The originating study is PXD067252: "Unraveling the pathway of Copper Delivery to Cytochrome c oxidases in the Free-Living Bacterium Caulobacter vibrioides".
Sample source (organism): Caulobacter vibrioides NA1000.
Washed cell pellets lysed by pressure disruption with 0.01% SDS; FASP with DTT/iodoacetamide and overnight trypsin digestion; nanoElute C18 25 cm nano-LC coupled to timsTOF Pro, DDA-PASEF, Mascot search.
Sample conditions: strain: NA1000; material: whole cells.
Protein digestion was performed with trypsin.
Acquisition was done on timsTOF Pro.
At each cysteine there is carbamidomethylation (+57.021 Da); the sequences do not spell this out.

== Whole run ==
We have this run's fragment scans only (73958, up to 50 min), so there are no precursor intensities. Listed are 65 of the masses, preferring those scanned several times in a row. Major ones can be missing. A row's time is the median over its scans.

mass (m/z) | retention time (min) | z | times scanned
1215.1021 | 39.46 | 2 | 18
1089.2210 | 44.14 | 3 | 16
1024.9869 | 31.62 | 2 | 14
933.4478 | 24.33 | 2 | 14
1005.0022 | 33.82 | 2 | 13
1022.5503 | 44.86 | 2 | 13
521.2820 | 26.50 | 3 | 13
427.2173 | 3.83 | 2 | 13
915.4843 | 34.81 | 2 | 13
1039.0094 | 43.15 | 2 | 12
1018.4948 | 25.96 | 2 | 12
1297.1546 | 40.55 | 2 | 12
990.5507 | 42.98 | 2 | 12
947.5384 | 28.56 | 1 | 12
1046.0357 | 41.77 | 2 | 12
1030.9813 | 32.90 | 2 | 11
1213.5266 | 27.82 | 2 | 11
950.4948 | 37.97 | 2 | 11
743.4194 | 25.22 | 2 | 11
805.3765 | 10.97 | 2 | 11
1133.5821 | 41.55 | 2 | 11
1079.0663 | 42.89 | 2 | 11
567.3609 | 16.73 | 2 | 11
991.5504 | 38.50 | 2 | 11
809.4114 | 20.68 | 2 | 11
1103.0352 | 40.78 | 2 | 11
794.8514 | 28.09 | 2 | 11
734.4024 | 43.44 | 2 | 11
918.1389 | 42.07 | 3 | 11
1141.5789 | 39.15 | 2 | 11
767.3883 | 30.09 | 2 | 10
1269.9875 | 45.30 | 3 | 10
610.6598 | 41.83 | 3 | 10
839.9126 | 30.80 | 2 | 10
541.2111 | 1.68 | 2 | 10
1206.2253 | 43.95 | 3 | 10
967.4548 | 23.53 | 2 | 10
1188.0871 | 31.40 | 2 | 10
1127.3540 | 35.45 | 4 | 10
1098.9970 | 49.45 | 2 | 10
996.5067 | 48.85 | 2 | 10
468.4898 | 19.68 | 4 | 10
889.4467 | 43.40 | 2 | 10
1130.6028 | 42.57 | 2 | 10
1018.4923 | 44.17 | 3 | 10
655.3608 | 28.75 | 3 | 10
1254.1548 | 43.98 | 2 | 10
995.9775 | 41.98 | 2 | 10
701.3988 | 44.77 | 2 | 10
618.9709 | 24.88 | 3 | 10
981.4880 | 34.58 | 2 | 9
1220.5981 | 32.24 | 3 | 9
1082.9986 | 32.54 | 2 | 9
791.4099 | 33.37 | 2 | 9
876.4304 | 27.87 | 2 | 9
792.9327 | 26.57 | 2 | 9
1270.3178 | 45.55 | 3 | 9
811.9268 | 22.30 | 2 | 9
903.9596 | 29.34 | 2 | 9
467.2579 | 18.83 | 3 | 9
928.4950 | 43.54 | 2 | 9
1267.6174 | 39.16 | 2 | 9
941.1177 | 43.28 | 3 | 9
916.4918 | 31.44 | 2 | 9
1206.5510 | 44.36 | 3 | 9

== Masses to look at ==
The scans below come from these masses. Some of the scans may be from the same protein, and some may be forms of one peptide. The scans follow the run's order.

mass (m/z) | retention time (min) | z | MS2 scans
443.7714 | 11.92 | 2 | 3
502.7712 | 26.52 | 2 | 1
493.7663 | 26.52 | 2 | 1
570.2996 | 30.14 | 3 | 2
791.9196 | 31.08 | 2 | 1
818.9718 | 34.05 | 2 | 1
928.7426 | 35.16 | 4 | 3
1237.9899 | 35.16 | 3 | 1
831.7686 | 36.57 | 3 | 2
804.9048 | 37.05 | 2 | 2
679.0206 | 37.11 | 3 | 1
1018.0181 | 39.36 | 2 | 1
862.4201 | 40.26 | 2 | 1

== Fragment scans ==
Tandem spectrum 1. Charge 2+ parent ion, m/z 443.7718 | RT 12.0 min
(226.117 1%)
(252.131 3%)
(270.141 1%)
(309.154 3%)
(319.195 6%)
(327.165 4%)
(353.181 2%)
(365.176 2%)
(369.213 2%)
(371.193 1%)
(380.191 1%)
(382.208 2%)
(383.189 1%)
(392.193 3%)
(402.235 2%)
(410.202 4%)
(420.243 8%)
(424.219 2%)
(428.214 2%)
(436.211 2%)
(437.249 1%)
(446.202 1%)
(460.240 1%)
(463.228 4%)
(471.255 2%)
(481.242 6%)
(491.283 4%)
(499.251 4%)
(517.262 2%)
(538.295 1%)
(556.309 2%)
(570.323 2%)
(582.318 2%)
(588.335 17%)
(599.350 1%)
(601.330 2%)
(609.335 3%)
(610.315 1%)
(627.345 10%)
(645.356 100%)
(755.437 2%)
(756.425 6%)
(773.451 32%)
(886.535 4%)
Proposed sequence: IKGPATTAK
Confidence in the match: almost certain
Protein: Cell division protein DipM (dipM, A0A0H3C9Q9)
Identified fragments: {"internal GPA": 226.117, "y3": 319.195, "internal GPAT": 327.165, "internal PATT": 371.193, "y4-H2O": 402.235, "y4": 420.243, "y5": 491.283, "y6-H2O": 570.323, "y6": 588.335, "y7-H2O": 627.345, "y7": 645.356, "y8-H2O": 755.437, "y8-NH3": 756.425, "y8": 773.451, "p": 886.535}

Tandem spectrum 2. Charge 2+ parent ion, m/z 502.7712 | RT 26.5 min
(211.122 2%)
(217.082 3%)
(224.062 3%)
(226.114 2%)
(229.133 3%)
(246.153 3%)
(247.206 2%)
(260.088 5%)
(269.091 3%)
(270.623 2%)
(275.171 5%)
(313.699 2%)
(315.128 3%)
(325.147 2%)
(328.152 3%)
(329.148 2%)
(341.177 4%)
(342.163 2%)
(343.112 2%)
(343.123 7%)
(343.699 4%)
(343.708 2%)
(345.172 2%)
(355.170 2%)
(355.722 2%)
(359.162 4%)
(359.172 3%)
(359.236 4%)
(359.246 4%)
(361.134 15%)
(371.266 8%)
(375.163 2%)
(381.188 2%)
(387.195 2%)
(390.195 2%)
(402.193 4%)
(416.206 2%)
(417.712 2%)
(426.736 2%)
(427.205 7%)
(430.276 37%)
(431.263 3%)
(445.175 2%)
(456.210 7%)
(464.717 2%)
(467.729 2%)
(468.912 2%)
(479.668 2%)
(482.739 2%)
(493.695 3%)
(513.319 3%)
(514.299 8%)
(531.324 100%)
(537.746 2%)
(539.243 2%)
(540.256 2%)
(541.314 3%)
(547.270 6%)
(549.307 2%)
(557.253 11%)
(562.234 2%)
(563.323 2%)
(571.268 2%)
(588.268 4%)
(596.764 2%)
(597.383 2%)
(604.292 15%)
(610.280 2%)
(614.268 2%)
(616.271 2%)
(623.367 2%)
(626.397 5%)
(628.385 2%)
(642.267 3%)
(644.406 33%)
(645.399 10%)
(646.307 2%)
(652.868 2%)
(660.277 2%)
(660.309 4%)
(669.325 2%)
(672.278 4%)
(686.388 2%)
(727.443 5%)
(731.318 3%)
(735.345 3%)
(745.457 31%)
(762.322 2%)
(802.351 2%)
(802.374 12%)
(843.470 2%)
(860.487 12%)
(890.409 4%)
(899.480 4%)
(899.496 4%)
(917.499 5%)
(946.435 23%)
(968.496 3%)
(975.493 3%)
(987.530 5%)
Proposed sequence: SGDTLTAIAR
Confidence in the match: almost certain
Protein: Cell division protein DipM (dipM, A0A0H3C9Q9)
Identified fragments: {"internal DT": 217.082, "y2-NH3": 229.133, "y2": 246.153, "b3": 260.088, "y6-H2O^2+": 313.699, "b4-H2O": 343.123, "y3": 359.236, "b4": 361.134, "y4": 430.276, "b5-H2O": 456.210, "y5-H2O": 513.319, "y5-NH3": 514.299, "y5": 531.324, "b6-H2O": 557.253, "y6-H2O": 626.397, "y6": 644.406, "b7": 646.307, "y7-H2O": 727.443, "y7": 745.457, "y8-NH3": 843.470, "y8": 860.487, "y9-H2O": 899.496, "y9": 917.499}

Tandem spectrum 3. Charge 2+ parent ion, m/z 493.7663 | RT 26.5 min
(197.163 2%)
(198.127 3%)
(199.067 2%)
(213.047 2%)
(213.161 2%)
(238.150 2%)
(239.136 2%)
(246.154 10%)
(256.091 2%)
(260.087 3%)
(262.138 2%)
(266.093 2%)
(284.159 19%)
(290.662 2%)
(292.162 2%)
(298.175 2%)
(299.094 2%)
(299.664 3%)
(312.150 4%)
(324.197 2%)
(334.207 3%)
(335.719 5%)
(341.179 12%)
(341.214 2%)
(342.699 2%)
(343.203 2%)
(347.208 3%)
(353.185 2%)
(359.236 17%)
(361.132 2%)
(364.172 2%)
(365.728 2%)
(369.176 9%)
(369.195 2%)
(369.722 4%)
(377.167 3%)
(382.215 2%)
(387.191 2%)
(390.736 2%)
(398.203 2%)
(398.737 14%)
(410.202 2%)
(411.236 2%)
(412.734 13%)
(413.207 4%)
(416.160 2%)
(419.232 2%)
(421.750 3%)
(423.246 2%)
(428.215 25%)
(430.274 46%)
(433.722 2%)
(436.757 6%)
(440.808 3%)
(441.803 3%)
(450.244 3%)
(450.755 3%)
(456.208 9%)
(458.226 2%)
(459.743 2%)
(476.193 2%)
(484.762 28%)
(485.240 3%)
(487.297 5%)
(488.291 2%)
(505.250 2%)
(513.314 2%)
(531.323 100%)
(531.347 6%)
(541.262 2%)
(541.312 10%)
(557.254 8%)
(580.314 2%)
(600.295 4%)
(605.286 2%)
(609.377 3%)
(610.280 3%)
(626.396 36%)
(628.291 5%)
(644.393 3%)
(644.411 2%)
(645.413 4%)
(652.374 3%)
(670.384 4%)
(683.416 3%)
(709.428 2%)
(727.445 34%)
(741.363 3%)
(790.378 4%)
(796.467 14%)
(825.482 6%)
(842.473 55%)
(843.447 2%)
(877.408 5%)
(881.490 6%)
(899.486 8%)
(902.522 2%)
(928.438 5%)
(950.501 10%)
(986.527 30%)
Proposed sequence: no confident match

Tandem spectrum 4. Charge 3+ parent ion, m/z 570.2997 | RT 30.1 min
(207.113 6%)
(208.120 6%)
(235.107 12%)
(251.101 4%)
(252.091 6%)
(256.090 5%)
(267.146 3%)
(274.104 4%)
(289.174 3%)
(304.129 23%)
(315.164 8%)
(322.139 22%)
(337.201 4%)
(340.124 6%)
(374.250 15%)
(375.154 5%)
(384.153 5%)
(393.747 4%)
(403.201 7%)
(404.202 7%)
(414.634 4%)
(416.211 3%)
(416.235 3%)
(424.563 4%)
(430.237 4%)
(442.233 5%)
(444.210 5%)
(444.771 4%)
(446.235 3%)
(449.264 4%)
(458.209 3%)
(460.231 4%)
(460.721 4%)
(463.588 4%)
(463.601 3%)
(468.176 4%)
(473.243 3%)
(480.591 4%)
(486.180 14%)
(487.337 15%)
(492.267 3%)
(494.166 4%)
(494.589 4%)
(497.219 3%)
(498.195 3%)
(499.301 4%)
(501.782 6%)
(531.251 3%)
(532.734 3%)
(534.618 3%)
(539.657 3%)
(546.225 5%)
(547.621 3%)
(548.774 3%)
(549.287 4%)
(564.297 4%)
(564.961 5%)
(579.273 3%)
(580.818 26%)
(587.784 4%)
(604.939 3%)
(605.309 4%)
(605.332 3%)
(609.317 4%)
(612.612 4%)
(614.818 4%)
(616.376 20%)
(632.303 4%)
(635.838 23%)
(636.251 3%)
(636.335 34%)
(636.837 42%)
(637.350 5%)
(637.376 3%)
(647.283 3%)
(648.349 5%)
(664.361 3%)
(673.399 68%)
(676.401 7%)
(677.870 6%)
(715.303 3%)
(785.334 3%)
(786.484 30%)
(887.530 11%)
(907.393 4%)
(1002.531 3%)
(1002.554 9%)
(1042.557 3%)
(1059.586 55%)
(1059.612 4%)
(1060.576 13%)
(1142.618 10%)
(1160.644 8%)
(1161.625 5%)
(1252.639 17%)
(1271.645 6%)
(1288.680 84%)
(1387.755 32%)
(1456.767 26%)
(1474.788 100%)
Proposed sequence: AYSVQTGDTLGEIAKR
Confidence in the match: almost certain
Protein: Cell division protein DipM (dipM, A0A0H3C9Q9)
Identified fragments: {"a2": 207.113, "b2": 235.107, "internal YS": 251.101, "internal TGD": 274.104, "b3-H2O": 304.129, "internal SVQ": 315.164, "b3": 322.139, "y6^2+": 337.201, "y3": 374.250, "internal TGDT": 375.154, "y7^2+": 393.747, "b4-H2O": 403.201, "internal SVQT": 416.211, "y4": 487.337, "y14^3+": 492.267, "y9^2+": 501.782, "b5-H2O": 531.251, "p-H2O^3+": 564.297, "y11^2+": 580.818, "y5": 616.376, "b6-H2O": 632.303, "y12-H2O^2+": 635.838, "y12-NH3^2+": 636.335, "y12-NH3^2+ M+1": 636.837, "y6": 673.399, "y7": 786.484, "y8": 887.530, "y9": 1002.554, "y10-NH3": 1042.557, "y10": 1059.586, "y11-H2O": 1142.618, "y12-NH3": 1271.645, "y12": 1288.680, "y13": 1387.755, "y14-H2O": 1456.767, "y14": 1474.788}

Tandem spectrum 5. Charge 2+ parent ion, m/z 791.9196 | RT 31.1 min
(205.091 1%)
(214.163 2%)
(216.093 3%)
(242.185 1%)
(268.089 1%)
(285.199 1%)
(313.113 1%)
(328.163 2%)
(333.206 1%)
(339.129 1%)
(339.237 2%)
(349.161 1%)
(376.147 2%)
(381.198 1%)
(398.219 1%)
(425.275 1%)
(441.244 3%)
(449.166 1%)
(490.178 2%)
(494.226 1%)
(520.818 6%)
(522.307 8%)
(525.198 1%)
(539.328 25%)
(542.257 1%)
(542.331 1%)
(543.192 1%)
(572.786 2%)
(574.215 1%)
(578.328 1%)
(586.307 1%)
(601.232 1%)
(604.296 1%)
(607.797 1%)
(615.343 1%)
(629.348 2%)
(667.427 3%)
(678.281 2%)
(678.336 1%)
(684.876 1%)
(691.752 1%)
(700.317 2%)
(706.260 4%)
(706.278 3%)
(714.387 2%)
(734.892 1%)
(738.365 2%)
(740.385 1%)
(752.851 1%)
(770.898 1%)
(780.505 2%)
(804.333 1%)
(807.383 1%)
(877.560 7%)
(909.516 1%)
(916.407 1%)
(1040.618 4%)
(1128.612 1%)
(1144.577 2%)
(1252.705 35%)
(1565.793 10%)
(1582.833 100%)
Proposed sequence: NTDPDYPLKPPIGR
Confidence in the match: highly likely
Protein: Glutamine synthetase (glnA2, A0A0H3CCS6)
Identified fragments: {"b3-H2O": 313.113, "internal PLK": 339.237, "internal PDY": 376.147, "y9^2+": 520.818, "y5-NH3": 522.307, "b5-H2O": 525.198, "y5": 539.328, "y10^2+": 578.328, "y6": 667.427, "b6": 706.260, "y13^2+": 734.892, "y7": 780.505, "y8": 877.560, "b8": 916.407, "y9": 1040.618, "y11": 1252.705}

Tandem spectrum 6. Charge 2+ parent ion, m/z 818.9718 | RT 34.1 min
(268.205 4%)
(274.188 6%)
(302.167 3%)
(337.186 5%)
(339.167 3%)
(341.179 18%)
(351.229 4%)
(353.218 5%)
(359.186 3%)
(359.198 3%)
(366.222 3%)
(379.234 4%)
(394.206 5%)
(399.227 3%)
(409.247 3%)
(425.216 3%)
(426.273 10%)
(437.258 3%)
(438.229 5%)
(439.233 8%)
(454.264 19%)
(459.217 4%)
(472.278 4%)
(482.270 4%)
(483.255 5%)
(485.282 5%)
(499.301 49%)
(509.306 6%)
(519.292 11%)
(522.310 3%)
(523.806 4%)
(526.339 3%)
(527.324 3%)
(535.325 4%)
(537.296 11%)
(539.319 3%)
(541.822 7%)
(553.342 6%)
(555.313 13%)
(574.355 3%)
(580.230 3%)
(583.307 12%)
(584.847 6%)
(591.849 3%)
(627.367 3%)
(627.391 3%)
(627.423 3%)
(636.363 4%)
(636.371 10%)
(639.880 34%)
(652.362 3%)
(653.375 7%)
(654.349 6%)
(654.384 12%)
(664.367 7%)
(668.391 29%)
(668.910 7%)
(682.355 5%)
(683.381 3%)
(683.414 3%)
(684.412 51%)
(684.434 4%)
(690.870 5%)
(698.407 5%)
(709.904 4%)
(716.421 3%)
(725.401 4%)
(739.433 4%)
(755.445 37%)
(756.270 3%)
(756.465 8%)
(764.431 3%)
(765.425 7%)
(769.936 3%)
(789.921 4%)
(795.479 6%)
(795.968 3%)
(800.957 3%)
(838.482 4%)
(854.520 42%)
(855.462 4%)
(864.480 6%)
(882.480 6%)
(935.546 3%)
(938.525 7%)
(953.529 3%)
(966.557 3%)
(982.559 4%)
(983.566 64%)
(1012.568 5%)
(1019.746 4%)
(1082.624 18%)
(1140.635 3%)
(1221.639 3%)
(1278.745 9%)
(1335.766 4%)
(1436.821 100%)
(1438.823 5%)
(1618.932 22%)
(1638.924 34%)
Proposed sequence: TVTGPVVEVAGKPQVR
Confidence in the match: almost certain
Protein: Cell division protein DipM (dipM, A0A0H3C9Q9)
Identified fragments: {"y2": 274.188, "b3": 302.167, "b4-H2O": 341.179, "internal GPVV": 353.218, "b4": 359.198, "b5-H2O": 438.229, "y4-NH3": 482.270, "y4": 499.301, "b6-H2O": 537.296, "y10^2+": 541.822, "b6": 555.313, "y5": 627.391, "b7-H2O": 636.371, "y12^2+": 639.880, "b7": 654.384, "y13^2+": 668.391, "y6": 684.412, "y14-H2O^2+": 709.904, "y7": 755.445, "b8-H2O": 765.425, "y8": 854.520, "b9-H2O": 864.480, "b9": 882.480, "b10": 953.529, "y9": 983.566, "y10": 1082.624, "y12": 1278.745, "y13": 1335.766, "y14": 1436.821}

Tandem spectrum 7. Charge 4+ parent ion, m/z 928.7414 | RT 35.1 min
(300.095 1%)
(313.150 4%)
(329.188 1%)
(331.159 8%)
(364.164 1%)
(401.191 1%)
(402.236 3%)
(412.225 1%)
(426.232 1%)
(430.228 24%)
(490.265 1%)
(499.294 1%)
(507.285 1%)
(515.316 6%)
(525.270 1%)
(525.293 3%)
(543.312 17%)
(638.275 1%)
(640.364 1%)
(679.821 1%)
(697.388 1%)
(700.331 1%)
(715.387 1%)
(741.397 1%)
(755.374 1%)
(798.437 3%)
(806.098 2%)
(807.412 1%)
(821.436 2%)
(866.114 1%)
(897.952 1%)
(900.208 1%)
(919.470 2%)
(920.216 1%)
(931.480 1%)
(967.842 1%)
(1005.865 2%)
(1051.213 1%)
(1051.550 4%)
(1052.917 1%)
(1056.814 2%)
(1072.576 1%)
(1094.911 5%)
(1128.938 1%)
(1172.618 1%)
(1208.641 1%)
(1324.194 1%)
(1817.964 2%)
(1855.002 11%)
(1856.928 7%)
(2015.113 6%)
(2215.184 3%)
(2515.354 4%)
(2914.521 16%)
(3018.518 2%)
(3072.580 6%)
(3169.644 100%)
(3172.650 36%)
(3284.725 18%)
Proposed sequence: TTQVIPGTPATMVAEAEPAPATTRPATPAATPSRPVR
Confidence in the match: highly likely
Protein: Cell division protein DipM (dipM, A0A0H3C9Q9)
Identified fragments: {"b3-H2O": 313.150, "b3": 331.159, "a4": 402.236, "b4": 430.228, "a5": 515.316, "b5": 543.312, "b6": 640.364, "b7": 697.388, "y21^3+": 715.387, "b8": 798.437, "y30^3+": 1005.865, "y21^2+": 1072.576, "y33^3+": 1094.911, "y23^2+": 1172.618, "y20": 2015.113, "y22": 2215.184, "y29": 2914.521, "y31": 3072.580, "y32": 3169.644}

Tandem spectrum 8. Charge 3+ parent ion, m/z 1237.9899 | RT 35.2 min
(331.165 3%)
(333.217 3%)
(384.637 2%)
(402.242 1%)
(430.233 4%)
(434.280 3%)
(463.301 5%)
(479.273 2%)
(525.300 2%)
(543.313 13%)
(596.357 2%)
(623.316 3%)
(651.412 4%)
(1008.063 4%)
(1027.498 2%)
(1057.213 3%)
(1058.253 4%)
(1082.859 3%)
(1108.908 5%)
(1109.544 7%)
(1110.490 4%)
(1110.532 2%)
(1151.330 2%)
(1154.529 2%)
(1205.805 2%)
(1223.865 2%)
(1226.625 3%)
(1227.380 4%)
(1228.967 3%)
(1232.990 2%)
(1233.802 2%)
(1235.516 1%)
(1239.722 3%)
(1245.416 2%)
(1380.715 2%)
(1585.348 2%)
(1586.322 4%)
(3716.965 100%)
Same neutral mass as scan 7, at another charge and at about the same time. Recurring here: that scan's b3, b4 and b5.
Proposed sequence: TTQVIPGTPATMVAEAEPAPATTRPATPAATPSRPVR
Confidence in the match: about even
Protein: Cell division protein DipM (dipM, A0A0H3C9Q9), if the peptide is right
Identified fragments: {"b3": 331.165, "b4": 430.233, "b5-H2O": 525.300, "b5": 543.313, "y5-H2O": 596.357, "y20^2+": 1008.063, "y32^2+": 1585.348}

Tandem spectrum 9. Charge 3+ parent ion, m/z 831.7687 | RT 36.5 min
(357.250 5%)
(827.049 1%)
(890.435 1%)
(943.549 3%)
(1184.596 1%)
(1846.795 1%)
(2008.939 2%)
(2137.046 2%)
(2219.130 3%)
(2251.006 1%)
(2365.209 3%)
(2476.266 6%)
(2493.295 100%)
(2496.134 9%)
Proposed sequence: KFDMSVSELAEANKLDTEKPLK
Confidence in the match: about even
Protein: Cell division protein DipM (dipM, A0A0H3C9Q9), if the peptide is right
Identified fragments: {"y3": 357.250, "y8": 943.549, "b18": 2008.939, "b19": 2137.046, "y21": 2365.209, "p": 2493.295}

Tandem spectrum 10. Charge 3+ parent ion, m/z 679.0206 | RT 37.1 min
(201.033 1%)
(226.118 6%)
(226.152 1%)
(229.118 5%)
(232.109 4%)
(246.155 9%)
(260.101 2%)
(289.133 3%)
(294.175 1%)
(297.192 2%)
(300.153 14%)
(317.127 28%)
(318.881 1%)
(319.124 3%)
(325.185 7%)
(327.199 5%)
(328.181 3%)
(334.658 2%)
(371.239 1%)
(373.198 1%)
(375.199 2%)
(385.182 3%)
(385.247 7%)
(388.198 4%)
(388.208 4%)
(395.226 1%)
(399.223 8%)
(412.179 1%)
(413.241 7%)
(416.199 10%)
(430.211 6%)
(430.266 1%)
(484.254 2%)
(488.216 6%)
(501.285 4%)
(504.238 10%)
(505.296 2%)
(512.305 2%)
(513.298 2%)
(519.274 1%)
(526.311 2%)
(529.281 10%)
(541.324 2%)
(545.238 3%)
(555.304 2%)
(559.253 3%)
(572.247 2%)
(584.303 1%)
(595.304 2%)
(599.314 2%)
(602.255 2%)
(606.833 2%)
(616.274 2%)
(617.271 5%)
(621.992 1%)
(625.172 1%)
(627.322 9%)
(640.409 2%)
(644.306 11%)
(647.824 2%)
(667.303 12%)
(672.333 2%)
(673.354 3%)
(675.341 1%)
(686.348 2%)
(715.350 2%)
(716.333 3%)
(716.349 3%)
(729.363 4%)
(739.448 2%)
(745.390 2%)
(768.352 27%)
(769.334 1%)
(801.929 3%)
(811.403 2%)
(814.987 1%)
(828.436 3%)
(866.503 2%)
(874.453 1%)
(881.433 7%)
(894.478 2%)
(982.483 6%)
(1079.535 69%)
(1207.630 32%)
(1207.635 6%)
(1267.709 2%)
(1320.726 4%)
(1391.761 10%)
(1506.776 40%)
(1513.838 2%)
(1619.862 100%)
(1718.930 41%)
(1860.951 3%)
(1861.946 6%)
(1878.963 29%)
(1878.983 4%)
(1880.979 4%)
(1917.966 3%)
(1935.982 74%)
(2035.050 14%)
Proposed sequence: VGCVIDAIKPTLTYEEAR
Confidence in the match: almost certain
Protein: Uncharacterized protein (CCNA_01026, A0A0H3C6A8)
Identified fragments: {"internal ID": 229.118, "y2": 246.155, "a3": 289.133, "internal IDA": 300.153, "b3": 317.127, "y3": 375.199, "a4": 388.198, "internal VIDA": 399.223, "internal IDAI": 413.241, "b4": 416.199, "internal GCVI": 430.211, "internal CVID": 488.216, "a5": 501.285, "y4": 504.238, "b5": 529.281, "b6": 644.306, "y5": 667.303, "p-NH3^3+": 673.354, "b7": 715.350, "y6": 768.352, "y14-NH3^2+": 801.929, "b8": 828.436, "y7": 881.433, "y8": 982.483, "y9": 1079.535, "y10": 1207.630, "b12": 1267.709, "y11": 1320.726, "y12": 1391.761, "y13": 1506.776, "y14": 1619.862, "y15": 1718.930, "b17": 1860.951, "y16-NH3": 1861.946, "y16": 1878.963, "y17-H2O": 1917.966, "y17": 1935.982, "p": 2035.050}

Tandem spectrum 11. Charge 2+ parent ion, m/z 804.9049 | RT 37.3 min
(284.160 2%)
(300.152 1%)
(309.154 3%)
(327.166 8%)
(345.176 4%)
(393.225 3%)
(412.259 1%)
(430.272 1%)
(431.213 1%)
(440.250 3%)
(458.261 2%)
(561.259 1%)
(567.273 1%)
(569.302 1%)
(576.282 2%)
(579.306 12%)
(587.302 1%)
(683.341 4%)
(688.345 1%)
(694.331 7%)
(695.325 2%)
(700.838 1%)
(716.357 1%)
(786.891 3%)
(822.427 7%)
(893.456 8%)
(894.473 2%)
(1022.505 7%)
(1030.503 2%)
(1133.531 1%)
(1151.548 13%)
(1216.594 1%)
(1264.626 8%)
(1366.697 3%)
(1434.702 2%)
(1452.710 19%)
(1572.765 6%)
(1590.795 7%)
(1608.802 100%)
Proposed sequence: GVSTIEEAKDWFAR
Confidence in the match: almost certain
Protein: Glutamine synthetase (glnA2, A0A0H3CCS6)
Identified fragments: {"b4-H2O": 327.166, "b4": 345.176, "y3": 393.225, "internal STIE": 431.213, "b5-H2O": 440.250, "b5": 458.261, "y9-H2O^2+": 567.273, "b6-H2O": 569.302, "y9^2+": 576.282, "y4": 579.306, "b6": 587.302, "y11^2+": 683.341, "y5": 694.331, "b7": 716.357, "y6": 822.427, "y7": 893.456, "y8": 1022.505, "b10": 1030.503, "y9-H2O": 1133.531, "y9": 1151.548, "b11": 1216.594, "y10": 1264.626, "b13": 1434.702, "y12": 1452.710, "p": 1608.802}

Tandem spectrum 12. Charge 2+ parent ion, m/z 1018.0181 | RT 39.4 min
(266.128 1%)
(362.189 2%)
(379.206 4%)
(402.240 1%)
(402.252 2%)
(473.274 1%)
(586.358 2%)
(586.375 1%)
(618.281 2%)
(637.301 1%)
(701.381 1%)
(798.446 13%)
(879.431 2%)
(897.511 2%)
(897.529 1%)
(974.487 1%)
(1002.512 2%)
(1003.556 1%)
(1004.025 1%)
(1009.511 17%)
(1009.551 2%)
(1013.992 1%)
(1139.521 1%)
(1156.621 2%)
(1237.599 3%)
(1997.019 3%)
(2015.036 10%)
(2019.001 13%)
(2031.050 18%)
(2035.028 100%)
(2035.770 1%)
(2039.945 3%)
Proposed sequence: QHIEEIECVVPDLAGVAR
Confidence in the match: almost certain
Protein: Glutamine synthetase (glnA2, A0A0H3CCS6)
Identified fragments: {"b2": 266.128, "b3-NH3": 362.189, "b3": 379.206, "y4": 402.252, "y5": 473.274, "y6": 586.375, "b5": 637.301, "y7": 701.381, "y8": 798.446, "b7": 879.431, "y9": 897.511, "p-NH3^2+": 1009.511, "y11": 1156.621, "b10": 1237.599}

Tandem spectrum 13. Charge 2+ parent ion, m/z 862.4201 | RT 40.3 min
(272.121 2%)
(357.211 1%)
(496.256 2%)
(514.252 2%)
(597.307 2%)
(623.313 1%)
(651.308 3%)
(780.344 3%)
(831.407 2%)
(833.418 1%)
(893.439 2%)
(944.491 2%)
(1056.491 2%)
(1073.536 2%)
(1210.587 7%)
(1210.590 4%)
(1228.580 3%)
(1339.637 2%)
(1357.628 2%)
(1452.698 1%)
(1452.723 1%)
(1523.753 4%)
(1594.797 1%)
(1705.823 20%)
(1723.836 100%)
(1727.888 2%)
Proposed sequence: EAALEHEIYATFMAK
Confidence in the match: almost certain
Protein: Glutamine synthetase (glnA2, A0A0H3CCS6)
Identified fragments: {"b3": 272.121, "y4": 496.256, "b5": 514.252, "y5": 597.307, "a6": 623.313, "b6": 651.308, "b7": 780.344, "y7": 831.407, "b8": 893.439, "y8": 944.491, "b9": 1056.491, "y9": 1073.536, "b11-H2O": 1210.587, "y10": 1210.590, "b11": 1228.580, "y11": 1339.637, "b12-H2O": 1357.628, "y12": 1452.723, "y13": 1523.753, "y14": 1594.797, "p": 1723.836}

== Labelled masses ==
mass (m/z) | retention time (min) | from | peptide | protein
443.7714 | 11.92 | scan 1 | IKGPATTAK | dipM
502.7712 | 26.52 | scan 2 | SGDTLTAIAR | dipM
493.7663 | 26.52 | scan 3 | unassigned | -
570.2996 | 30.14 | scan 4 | AYSVQTGDTLGEIAKR | dipM
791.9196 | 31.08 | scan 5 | NTDPDYPLKPPIGR | glnA2
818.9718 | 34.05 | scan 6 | TVTGPVVEVAGKPQVR | dipM
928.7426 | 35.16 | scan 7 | TTQVIPGTPATMVAEAEPAPATTRPATPAATPSRPVR | dipM
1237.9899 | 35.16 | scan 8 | TTQVIPGTPATMVAEAEPAPATTRPATPAATPSRPVR (uncertain) | dipM, if the peptide is right
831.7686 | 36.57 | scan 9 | KFDMSVSELAEANKLDTEKPLK (uncertain) | dipM, if the peptide is right
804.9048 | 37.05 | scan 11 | GVSTIEEAKDWFAR | glnA2
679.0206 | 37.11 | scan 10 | VGCVIDAIKPTLTYEEAR | Uncharacterized protein (A0A0H3C6A8)
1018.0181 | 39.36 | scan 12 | QHIEEIECVVPDLAGVAR | glnA2
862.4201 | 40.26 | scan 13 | EAALEHEIYATFMAK | glnA2

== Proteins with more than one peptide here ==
- Scans 1, 2, 4, 6 and 7: 5 peptides of Cell division protein DipM (dipM, A0A0H3C9Q9). These scans cover residues 108-123, 163-171, 227-263, 301-310 and 346-361 of its 609 residues. Scans 8 and 9 may belong here too.
- Scans 5, 11, 12 and 13: 4 peptides of Glutamine synthetase (glnA2, A0A0H3CCS6). These scans cover residues 17-48, 164-177 and 251-265 of its 465 residues.